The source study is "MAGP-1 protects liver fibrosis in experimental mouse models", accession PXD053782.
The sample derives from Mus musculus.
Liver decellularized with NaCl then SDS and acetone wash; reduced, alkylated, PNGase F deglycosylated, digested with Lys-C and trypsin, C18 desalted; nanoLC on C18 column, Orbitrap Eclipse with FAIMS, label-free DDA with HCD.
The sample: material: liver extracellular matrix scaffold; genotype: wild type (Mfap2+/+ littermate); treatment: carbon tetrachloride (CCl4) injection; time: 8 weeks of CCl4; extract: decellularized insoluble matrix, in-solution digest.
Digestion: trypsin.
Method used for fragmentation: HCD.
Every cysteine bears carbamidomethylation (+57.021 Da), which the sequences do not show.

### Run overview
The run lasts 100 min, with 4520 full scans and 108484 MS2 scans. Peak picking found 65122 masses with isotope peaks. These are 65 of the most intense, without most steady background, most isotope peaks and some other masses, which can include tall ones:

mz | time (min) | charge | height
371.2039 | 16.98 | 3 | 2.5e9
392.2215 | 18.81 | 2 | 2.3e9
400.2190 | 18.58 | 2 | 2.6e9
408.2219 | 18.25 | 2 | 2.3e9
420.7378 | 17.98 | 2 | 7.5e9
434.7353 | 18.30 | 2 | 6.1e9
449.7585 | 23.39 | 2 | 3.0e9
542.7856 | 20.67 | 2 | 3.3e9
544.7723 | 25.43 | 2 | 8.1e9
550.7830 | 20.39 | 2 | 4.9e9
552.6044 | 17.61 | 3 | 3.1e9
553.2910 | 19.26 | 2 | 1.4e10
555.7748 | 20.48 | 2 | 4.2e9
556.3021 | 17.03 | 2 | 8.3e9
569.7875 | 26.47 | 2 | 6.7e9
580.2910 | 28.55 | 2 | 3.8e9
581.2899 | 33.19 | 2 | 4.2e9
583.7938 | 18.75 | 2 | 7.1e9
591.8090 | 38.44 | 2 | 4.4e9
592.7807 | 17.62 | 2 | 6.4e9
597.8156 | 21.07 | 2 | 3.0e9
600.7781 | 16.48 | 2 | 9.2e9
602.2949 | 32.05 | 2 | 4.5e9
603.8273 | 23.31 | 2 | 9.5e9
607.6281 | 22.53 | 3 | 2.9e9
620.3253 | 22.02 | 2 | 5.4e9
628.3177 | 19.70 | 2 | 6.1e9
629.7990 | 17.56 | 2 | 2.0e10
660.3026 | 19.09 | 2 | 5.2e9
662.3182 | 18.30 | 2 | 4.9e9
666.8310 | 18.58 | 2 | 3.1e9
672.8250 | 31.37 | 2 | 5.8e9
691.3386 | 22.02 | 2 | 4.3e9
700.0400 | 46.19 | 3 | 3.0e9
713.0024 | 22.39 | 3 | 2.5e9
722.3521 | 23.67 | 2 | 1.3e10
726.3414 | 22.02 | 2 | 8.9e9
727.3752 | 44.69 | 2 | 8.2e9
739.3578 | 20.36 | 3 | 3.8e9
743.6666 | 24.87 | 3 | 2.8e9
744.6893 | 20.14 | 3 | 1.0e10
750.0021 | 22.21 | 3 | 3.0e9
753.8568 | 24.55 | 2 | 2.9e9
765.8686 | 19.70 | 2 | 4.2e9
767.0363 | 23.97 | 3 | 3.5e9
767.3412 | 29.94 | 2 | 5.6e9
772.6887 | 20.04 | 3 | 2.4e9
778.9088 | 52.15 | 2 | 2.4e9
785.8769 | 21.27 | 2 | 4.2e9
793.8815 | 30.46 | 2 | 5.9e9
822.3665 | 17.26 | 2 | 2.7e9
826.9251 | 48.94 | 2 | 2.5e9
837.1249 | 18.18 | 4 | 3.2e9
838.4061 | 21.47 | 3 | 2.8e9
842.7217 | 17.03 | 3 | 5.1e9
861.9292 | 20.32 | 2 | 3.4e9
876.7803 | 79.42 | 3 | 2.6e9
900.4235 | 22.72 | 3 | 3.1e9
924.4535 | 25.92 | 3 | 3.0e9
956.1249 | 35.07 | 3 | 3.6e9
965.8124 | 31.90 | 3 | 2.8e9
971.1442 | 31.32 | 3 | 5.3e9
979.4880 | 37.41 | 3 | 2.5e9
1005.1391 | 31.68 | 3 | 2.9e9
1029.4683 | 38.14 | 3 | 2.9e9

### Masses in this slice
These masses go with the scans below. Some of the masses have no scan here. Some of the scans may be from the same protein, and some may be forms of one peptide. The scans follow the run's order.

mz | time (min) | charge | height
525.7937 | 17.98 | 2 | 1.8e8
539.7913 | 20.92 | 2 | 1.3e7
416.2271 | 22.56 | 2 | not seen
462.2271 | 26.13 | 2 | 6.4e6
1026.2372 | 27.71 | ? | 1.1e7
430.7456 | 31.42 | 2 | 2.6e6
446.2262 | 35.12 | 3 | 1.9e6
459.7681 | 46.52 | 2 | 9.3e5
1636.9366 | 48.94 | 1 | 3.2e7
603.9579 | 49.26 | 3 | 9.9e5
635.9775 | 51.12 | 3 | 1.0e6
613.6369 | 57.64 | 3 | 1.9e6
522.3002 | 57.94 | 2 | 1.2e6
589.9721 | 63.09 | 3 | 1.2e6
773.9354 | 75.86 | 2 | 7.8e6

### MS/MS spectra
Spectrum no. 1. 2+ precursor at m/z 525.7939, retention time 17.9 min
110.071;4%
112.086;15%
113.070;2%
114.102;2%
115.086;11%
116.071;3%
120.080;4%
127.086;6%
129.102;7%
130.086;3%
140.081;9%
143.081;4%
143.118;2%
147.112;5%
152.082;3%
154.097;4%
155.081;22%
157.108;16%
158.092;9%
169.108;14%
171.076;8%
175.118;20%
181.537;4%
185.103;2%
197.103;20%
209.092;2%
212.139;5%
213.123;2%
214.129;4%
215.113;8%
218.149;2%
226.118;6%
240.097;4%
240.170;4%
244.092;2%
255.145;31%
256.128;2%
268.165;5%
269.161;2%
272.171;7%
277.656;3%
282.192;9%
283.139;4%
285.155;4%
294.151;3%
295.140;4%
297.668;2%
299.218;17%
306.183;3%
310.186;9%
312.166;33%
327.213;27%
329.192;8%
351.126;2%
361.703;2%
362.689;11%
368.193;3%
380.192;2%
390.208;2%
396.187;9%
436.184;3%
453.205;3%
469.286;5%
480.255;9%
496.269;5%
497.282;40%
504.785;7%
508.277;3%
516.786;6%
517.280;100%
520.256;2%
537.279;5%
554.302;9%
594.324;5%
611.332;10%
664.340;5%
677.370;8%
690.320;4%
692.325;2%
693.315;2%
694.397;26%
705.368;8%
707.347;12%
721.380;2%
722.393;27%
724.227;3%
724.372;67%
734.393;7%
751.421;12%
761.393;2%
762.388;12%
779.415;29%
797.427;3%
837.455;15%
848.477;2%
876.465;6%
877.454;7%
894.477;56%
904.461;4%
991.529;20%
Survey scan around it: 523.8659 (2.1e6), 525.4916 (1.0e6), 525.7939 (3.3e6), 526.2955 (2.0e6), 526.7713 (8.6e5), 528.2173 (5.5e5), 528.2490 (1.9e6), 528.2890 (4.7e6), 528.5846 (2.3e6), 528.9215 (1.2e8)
Marked peaks: {"112.086": "immonium R-NH3", "157.108": "y1-H2O", "158.092": "y1-NH3", "175.118": "y1", "214.129": "y2-H2O", "215.113": "y2-NH3", "226.118": "internal PAG", "277.656": "y6++", "283.139": "internal AGPG", "297.668": "b6++", "312.166": "b3-NH3", "329.192": "b3", "361.703": "b8++", "380.192": "internal PAGPG", "469.286": "a5", "480.255": "b5-NH3", "497.282": "b5", "516.786": "prec-H2O++", "517.280": "prec-NH3++", "537.279": "y6-NH3", "554.302": "y6", "694.397": "a8", "705.368": "b8-NH3", "722.393": "b8", "848.477": "a10", "876.465": "b10", "877.454": "y10-NH3", "894.477": "y10"}
Interpretation: RATPAPAGPGR
Probability correct: 0.40
Other contenders: another sequence or form (0.60)

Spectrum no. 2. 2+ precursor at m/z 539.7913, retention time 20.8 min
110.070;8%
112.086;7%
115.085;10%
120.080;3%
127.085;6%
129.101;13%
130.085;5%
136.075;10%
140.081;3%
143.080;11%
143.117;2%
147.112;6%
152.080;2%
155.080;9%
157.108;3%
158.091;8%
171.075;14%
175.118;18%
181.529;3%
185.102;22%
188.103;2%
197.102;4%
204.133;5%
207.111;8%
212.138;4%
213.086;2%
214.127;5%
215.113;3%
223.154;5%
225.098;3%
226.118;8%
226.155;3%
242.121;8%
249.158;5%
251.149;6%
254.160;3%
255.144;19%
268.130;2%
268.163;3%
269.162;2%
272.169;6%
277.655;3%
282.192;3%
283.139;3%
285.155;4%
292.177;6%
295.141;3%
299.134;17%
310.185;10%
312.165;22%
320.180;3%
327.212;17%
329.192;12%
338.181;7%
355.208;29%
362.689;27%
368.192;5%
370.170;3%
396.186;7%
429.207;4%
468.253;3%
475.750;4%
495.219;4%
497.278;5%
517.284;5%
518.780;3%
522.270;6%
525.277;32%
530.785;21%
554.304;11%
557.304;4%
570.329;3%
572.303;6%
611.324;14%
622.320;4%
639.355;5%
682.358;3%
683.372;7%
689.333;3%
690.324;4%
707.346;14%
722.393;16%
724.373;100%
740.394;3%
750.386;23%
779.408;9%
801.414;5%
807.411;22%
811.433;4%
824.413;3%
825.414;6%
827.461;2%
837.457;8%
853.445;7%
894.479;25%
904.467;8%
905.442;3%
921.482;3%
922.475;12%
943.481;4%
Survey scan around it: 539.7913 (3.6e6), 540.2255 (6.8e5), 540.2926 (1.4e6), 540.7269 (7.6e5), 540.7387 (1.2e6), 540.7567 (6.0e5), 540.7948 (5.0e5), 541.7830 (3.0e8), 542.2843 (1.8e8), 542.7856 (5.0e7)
Marked peaks: {"112.086": "immonium R-NH3", "157.108": "y1-H2O", "158.091": "y1-NH3", "175.118": "y1", "214.127": "y2-H2O", "215.113": "y2-NH3", "226.118": "internal PAG", "277.655": "y6++", "283.139": "internal AGPG", "312.165": "y3-NH3", "329.192": "y3", "338.181": "b7-H2O++", "355.208": "internal RTP", "497.278": "a5", "525.277": "b5", "530.785": "prec-H2O++", "554.304": "y6", "622.320": "b6", "722.393": "y8", "750.386": "b8", "904.467": "b10"}
Interpretation: [+27.9949]-ARTPAPAGPGR
Probability correct: 0.55
Other contenders: ART[+27.9949]PAPAGPGR (0.20); another sequence or form (0.25)
Positional isomers that this scan does not fully resolve.
Protein: START domain-containing protein 10 (Stard10, Q66JR2), if the peptide is right

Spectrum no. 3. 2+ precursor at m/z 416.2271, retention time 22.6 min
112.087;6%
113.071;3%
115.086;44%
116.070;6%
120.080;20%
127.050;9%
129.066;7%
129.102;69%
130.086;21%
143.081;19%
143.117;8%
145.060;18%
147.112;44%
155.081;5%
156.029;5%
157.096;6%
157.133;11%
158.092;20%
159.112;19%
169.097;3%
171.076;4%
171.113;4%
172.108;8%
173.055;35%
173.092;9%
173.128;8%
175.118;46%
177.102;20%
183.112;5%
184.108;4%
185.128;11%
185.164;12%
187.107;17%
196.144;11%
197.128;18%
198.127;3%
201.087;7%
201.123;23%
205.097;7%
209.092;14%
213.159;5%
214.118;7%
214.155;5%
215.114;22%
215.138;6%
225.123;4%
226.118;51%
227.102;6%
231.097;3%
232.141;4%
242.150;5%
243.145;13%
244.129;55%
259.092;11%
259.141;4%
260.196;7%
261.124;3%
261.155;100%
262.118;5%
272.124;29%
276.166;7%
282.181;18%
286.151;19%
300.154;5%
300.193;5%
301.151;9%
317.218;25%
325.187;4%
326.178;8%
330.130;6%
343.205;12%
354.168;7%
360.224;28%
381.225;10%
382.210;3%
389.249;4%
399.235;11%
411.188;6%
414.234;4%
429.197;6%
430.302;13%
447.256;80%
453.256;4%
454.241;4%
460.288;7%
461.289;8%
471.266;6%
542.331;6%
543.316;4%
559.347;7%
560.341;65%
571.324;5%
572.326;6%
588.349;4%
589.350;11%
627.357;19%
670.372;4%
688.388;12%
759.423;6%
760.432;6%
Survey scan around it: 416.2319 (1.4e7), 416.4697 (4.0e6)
Marked peaks: {"112.087": "immonium R-NH3", "120.080": "immonium F", "158.092": "y1-NH3", "175.118": "y1", "177.102": "a2", "205.097": "b2", "262.118": "b3", "326.178": "y3-NH3", "343.205": "y3", "453.256": "y4-H2O", "454.241": "y4-NH3", "471.266": "y4", "627.357": "y6"}
Interpretation: GFGVQPAR
Probability correct: 0.90
Other contenders: nothing close
Protein: Protein mono-ADP-ribosyltransferase PARP10 (Parp10, Q8CIE4)
Probably co-isolated: AAEEIGIK, charge 2, m/z 415.73; its peaks: b2 143.081, y1 147.112, y2 260.196, b3 272.124, y3 317.218, y4 430.302, y5 559.347, y6 688.388, y7 759.423

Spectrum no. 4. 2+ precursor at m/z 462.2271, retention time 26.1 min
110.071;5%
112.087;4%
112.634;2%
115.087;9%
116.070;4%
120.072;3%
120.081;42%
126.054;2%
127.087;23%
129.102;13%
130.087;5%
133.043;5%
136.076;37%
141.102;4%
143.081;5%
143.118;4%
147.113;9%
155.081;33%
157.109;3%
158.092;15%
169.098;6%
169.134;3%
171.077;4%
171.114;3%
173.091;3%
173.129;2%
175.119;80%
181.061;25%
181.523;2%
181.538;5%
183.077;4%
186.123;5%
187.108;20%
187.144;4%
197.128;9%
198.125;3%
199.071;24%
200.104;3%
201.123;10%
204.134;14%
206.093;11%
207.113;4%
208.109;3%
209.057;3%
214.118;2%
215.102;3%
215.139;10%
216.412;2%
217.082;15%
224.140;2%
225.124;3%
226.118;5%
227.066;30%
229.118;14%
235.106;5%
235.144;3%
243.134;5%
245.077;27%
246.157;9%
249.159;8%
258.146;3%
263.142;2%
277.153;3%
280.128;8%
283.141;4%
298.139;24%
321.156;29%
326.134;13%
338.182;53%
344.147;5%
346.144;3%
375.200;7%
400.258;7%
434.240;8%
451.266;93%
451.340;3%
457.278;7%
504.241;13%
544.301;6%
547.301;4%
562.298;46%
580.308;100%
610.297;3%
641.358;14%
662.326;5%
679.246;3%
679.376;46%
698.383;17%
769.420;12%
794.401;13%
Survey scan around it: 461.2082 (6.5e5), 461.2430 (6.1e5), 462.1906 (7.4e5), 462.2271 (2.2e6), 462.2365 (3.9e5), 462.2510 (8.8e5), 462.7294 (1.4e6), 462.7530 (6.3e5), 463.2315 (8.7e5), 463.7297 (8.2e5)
Marked peaks: {"112.087": "immonium R-NH3", "136.076": "immonium Y", "157.109": "y1-H2O", "158.092": "y1-NH3", "175.119": "y1", "187.108": "internal DV-CO", "201.123": "internal VE-CO", "215.102": "internal DV", "215.139": "internal EL-CO", "217.082": "a2", "225.124": "internal EL-H2O", "227.066": "b2-H2O", "229.118": "internal VE", "243.134": "internal EL", "245.077": "b2", "249.159": "internal LY-CO", "277.153": "internal LY", "321.156": "y2-NH3", "326.134": "b3-H2O", "338.182": "y2", "344.147": "b3", "434.240": "y3-NH3", "451.266": "y3", "562.298": "y4-H2O", "580.308": "y4", "679.376": "y5", "794.401": "y6"}
Interpretation: EDVELYR
Probability correct: 0.99
Other contenders: nothing close
Protein: Apolipoprotein A-I (Apoa1, Q00623)

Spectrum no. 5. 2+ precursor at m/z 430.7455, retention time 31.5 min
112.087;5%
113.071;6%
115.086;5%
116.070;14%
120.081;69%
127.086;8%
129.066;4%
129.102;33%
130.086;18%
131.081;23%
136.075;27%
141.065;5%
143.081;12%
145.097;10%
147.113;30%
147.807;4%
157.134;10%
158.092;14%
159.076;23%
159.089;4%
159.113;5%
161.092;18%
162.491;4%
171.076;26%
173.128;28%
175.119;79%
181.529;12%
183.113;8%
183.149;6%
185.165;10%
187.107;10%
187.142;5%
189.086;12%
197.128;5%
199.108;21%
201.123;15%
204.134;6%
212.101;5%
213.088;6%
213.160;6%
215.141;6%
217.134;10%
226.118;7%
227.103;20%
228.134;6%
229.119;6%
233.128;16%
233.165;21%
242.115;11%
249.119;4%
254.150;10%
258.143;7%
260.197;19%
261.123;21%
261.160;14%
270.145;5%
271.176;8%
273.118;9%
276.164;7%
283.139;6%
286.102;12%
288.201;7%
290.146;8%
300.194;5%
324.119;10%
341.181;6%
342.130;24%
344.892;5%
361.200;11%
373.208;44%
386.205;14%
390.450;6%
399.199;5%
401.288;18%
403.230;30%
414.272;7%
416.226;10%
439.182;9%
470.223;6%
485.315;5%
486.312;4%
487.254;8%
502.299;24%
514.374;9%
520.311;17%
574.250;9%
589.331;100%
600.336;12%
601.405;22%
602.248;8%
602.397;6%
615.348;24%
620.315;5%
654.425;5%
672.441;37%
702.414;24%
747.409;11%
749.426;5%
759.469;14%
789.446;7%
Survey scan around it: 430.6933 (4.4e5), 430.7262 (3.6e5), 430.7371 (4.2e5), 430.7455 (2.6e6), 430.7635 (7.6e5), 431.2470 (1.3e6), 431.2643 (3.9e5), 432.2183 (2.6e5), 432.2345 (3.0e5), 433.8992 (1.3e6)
Marked peaks: {"112.087": "immonium R-NH3", "131.081": "a2", "141.065": "b2-H2O", "158.092": "y1-NH3", "159.076": "b2", "175.119": "y1", "254.150": "b3-H2O", "273.118": "y2-NH3", "290.146": "y2", "300.194": "internal LSV", "341.181": "b4-H2O", "386.205": "y3-NH3", "403.230": "y3", "502.299": "y4", "589.331": "y5", "702.414": "y6", "789.446": "y7"}
Interpretation: ASLSVLDR
Probability correct: 0.99
Other contenders: nothing close
Protein: Protein mono-ADP-ribosyltransferase PARP10 (Parp10, Q8CIE4)

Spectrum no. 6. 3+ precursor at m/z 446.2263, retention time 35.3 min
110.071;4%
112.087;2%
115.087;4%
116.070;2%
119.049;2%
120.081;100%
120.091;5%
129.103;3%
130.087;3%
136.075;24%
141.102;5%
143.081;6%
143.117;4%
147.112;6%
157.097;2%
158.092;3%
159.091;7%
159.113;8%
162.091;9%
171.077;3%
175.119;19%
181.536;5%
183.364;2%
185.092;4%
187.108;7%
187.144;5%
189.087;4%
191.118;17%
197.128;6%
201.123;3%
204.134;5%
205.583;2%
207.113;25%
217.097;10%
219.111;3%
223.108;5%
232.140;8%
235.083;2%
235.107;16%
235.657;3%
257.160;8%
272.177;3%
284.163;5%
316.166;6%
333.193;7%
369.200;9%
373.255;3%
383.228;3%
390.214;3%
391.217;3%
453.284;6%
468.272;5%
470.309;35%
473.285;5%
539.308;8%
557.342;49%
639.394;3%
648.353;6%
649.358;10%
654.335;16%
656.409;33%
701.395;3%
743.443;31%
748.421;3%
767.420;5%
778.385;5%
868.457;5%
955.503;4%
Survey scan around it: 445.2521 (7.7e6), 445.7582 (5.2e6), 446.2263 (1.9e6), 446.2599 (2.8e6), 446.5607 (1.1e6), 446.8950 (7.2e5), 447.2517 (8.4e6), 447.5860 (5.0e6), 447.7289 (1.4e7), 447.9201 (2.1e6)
Marked peaks: {"110.071": "immonium H", "112.087": "immonium R-NH3", "120.081": "immonium F", "136.075": "immonium Y", "158.092": "y1-NH3", "175.119": "y1", "191.118": "a2", "219.111": "b2", "232.140": "y2", "369.200": "y3", "468.272": "y4", "539.308": "y5", "654.335": "y6", "767.420": "y7", "868.457": "y8", "955.503": "y9"}
Interpretation: AFYSTLDAVHGR
Probability correct: 0.99
Other contenders: nothing close
Protein: Protein mono-ADP-ribosyltransferase PARP10 (Parp10, Q8CIE4)
Probably co-isolated: FSVSPVVR, charge 2, m/z 445.76; its peaks: b2 235.107, y3 373.255, y4 470.309, y5 557.342, y6 656.409, y7 743.443

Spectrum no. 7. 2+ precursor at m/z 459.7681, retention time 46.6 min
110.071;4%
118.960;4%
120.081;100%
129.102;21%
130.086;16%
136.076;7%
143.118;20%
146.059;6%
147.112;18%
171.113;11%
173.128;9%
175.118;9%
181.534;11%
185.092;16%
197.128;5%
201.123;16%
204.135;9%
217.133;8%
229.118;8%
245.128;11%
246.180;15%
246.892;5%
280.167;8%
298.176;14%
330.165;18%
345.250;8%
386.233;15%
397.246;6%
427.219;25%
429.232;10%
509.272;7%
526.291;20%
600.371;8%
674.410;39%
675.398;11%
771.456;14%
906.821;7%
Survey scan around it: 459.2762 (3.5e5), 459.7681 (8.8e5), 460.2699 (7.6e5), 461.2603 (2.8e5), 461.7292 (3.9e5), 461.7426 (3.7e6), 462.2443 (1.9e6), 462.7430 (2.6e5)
Marked peaks: {"120.081": "immonium F", "129.102": "y1-H2O", "130.086": "y1-NH3", "147.112": "y1", "173.128": "internal SI-CO", "185.092": "internal PS", "201.123": "internal SI", "217.133": "a2", "229.118": "internal EV", "245.128": "b2", "246.180": "y2", "280.167": "internal PSI-H2O", "298.176": "internal PSI", "330.165": "internal SIE", "345.250": "y3", "386.233": "y7++", "427.219": "internal PSIE", "429.232": "internal SIEV", "674.410": "y6", "771.456": "y7"}
Interpretation: FPSIEVVK
Probability correct: 0.98
Other contenders: nothing close
Protein: TRAF-interacting protein with FHA domain-containing protein A (Tifa, Q793I8)

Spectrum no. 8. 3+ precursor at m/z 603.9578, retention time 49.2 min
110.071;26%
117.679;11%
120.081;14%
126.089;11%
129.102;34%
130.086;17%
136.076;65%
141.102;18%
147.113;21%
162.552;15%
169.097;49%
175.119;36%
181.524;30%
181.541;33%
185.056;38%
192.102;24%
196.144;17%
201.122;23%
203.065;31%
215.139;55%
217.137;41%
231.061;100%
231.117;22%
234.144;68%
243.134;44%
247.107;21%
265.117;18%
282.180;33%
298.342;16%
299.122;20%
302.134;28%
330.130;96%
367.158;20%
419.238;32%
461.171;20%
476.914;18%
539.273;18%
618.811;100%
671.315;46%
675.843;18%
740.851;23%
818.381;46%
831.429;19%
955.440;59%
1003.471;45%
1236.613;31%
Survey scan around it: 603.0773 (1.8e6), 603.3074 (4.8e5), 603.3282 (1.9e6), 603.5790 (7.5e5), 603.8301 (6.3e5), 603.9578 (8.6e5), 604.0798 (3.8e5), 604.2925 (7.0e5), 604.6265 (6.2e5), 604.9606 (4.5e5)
Marked peaks: {"110.071": "immonium H", "120.081": "immonium F", "129.102": "y1-H2O", "130.086": "y1-NH3", "141.102": "internal PA-CO", "147.113": "y1", "169.097": "internal PA", "203.065": "a2", "231.061": "b2", "231.117": "internal VM", "234.144": "y2", "282.180": "internal LPA", "302.134": "a3", "330.130": "b3", "419.238": "internal PALH", "461.171": "b4", "618.811": "y11++", "671.315": "b6", "818.381": "y7", "955.440": "y8", "1236.613": "y11"}
Interpretation: DDVMLPALHFHQGDSK
Probability correct: 0.99
Other contenders: nothing close
Protein: TBC1 domain family member 15 (Tbc1d15, Q9CXF4)

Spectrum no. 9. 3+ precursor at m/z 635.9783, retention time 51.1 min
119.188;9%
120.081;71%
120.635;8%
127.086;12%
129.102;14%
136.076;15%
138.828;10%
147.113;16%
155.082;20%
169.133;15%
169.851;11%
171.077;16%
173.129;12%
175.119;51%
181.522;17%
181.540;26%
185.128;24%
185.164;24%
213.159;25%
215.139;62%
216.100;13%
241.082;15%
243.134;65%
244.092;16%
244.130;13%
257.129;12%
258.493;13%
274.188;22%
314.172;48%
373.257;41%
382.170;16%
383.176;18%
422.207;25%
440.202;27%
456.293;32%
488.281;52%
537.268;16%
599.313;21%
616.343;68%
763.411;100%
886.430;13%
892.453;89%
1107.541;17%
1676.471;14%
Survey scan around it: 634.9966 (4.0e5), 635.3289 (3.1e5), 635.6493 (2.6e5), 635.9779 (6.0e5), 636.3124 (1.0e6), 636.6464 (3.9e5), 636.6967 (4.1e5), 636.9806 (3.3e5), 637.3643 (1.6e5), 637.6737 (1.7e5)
Marked peaks: {"120.081": "immonium F", "175.119": "y1", "185.128": "internal AL", "215.139": "a2", "216.100": "internal SQ", "243.134": "b2", "244.092": "internal EN", "274.188": "y2", "314.172": "b3", "373.257": "y3", "488.281": "y4", "599.313": "y5-NH3", "616.343": "y5", "763.411": "y6", "892.453": "y7", "1107.541": "y9"}
Interpretation: LEALEENSQEFQDVVR
Probability correct: 0.99
Other contenders: nothing close
Protein: Protein mono-ADP-ribosyltransferase PARP10 (Parp10, Q8CIE4)

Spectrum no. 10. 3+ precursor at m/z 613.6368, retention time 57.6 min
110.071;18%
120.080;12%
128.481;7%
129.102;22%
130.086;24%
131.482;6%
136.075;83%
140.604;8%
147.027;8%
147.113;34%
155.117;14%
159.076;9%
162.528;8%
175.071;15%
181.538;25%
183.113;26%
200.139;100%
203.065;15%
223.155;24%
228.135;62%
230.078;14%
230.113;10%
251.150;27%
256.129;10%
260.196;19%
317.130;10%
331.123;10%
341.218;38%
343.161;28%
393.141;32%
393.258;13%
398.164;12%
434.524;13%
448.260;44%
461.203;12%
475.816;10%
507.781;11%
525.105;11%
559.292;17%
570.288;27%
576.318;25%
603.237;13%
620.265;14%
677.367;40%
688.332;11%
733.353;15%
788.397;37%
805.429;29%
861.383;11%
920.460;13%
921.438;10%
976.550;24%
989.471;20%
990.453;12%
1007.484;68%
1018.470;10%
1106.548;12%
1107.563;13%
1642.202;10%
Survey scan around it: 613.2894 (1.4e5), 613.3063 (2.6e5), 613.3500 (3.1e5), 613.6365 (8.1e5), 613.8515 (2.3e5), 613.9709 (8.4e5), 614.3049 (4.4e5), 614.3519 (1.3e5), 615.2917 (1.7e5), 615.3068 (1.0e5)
Marked peaks: {"129.102": "y1-H2O", "130.086": "y1-NH3", "136.075": "immonium Y", "147.113": "y1", "175.071": "internal SN[+0.9840]-CO", "200.139": "a2", "203.065": "internal SN[+0.9840]", "228.135": "b2", "230.078": "internal ND", "230.113": "internal QT", "260.196": "y2", "317.130": "internal QGM", "331.123": "internal SN[+0.9840]Q", "341.218": "b3", "343.161": "internal IND", "393.141": "internal NDY", "448.260": "y4", "559.292": "y5-NH3", "570.288": "b5", "576.318": "y5", "677.367": "y6", "733.353": "b6", "788.397": "y7-NH3", "805.429": "y7", "920.460": "y8", "989.471": "y9-H2O", "990.453": "y9-NH3", "1007.484": "y9", "1106.548": "y10"}
Interpretation: NLINDYVSN[+0.9840]QTQGMIK
Probability correct: 0.95
Other contenders: nothing close
Protein: Serine protease inhibitor A3K (Serpina3k, P07759)

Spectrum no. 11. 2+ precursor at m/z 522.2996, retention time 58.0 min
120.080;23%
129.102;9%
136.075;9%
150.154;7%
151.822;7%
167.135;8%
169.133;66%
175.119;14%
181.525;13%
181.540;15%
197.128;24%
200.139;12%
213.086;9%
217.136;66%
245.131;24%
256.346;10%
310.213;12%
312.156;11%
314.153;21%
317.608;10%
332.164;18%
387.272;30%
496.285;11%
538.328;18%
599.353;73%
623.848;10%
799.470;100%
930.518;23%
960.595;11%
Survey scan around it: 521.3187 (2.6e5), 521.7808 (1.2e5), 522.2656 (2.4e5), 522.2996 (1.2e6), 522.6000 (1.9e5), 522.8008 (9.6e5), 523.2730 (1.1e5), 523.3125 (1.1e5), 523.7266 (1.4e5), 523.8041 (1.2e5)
Marked peaks: {"175.119": "y1", "213.086": "internal PD", "217.136": "a2", "245.131": "b2", "312.156": "internal PDV", "314.153": "b3-H2O", "332.164": "b3", "387.272": "y3", "599.353": "y5", "799.470": "y7", "930.518": "y8"}
Interpretation: IMSIPDVIR
Probability correct: 0.99
Other contenders: nothing close
Protein: cAMP-dependent protein kinase catalytic subunit PRKX (Prkx, Q922R0)

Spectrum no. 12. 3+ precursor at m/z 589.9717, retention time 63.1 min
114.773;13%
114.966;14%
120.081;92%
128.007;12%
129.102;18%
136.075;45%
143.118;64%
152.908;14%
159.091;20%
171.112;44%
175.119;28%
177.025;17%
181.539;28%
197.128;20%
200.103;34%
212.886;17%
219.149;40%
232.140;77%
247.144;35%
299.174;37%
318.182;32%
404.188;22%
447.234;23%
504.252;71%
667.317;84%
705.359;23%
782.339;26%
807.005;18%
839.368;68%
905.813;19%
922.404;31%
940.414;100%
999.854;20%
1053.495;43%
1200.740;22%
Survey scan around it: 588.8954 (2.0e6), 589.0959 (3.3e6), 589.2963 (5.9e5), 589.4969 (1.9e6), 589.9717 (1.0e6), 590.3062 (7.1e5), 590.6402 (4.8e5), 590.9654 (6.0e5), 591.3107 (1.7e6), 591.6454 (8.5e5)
Marked peaks: {"120.081": "immonium F", "136.075": "immonium Y", "143.118": "a2", "171.112": "b2", "175.119": "y1", "200.103": "internal AQ", "219.149": "internal VF-CO", "247.144": "internal VF", "299.174": "internal VAQ", "318.182": "b3", "447.234": "y4", "504.252": "y5", "667.317": "y6", "782.339": "y7", "839.368": "y8", "922.404": "y9-H2O", "940.414": "y9", "1053.495": "y10"}
Interpretation: AVFVAQVLTGDYGQGSR
Probability correct: 0.99
Other contenders: nothing close
Protein: Protein mono-ADP-ribosyltransferase PARP10 (Parp10, Q8CIE4)

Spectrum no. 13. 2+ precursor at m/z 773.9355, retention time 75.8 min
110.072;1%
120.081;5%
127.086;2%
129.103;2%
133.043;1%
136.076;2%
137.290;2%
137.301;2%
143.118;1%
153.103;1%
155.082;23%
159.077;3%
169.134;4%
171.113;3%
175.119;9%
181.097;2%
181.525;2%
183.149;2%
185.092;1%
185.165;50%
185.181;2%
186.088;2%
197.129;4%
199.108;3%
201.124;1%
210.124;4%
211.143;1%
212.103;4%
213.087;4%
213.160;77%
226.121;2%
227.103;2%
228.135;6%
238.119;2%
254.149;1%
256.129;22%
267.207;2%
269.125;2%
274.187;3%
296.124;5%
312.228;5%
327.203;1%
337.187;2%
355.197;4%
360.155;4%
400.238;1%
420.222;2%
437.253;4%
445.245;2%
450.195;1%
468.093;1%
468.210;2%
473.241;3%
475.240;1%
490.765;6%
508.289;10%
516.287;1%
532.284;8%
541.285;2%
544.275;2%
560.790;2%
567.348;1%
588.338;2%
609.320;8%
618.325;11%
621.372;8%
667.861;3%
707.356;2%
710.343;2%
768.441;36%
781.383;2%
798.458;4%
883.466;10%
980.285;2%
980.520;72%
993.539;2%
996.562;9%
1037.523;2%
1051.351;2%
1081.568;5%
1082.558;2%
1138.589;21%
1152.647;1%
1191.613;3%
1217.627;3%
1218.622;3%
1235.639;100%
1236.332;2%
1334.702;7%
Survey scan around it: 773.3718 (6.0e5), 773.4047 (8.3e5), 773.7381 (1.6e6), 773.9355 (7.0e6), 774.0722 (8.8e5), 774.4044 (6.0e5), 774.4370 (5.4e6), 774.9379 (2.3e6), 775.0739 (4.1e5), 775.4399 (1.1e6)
Marked peaks: {"120.081": "immonium F", "127.086": "internal PG-CO", "136.076": "immonium Y", "155.082": "internal PG", "159.077": "internal GT", "169.134": "internal VP-CO", "171.113": "internal TP-CO", "175.119": "y1", "181.097": "internal TP-H2O", "185.092": "internal PD-CO", "185.165": "a2", "197.129": "internal VP", "199.108": "internal TP", "213.087": "internal PD", "213.160": "b2", "238.119": "internal PGT-H2O", "254.149": "internal VPG", "256.129": "internal PGT", "274.187": "y2", "312.228": "b3", "355.197": "internal VPGT", "360.155": "internal PDF", "420.222": "y3-NH3", "437.253": "y3", "468.210": "internal PGTPD", "473.241": "internal PDFL", "490.765": "y8++", "508.289": "y4", "532.284": "y9-H2O++", "541.285": "y9++", "544.275": "internal PDFLA", "560.790": "y10-H2O++", "567.348": "b6", "609.320": "y11-H2O++", "618.325": "y11++", "621.372": "y5", "667.861": "y12++", "768.441": "y6", "883.466": "y7", "980.520": "y8", "1081.568": "y9", "1138.589": "y10", "1217.627": "y11-H2O", "1218.622": "y11-NH3", "1235.639": "y11", "1334.702": "y12"}
Interpretation: VIVPGTPDFLAYVR
Probability correct: 0.99
Other contenders: nothing close
Protein: Catechol O-methyltransferase (Comt, O88587)

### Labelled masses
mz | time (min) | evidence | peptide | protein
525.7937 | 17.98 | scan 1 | RATPAPAGPGR (only a guess) | -
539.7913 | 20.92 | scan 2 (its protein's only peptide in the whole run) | [+27.9949]-ARTPAPAGPGR (uncertain) | Stard10, if the peptide is right (rests on one peptide)
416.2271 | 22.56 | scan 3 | GFGVQPAR | Parp10
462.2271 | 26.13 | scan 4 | EDVELYR | Apoa1
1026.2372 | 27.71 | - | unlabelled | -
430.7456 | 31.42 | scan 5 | ASLSVLDR | Parp10
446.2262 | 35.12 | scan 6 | AFYSTLDAVHGR | Parp10
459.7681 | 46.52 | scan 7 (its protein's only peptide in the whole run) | FPSIEVVK | Tifa (rests on one peptide)
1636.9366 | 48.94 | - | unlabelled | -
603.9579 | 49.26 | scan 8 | DDVMLPALHFHQGDSK | Tbc1d15
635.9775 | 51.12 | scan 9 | LEALEENSQEFQDVVR | Parp10
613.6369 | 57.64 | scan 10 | NLINDYVSN[+0.9840]QTQGMIK | Serpina3k
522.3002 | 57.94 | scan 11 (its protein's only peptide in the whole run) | IMSIPDVIR | Prkx (rests on one peptide)
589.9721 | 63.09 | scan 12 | AVFVAQVLTGDYGQGSR | Parp10
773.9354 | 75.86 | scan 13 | VIVPGTPDFLAYVR | Comt

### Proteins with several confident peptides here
- Scans 3, 5, 6, 9 and 12: 5 peptides of Protein mono-ADP-ribosyltransferase PARP10 (Parp10, Q8CIE4). These scans cover residues 722-729, 769-796, 873-880 and 891-907 of its 960 residues.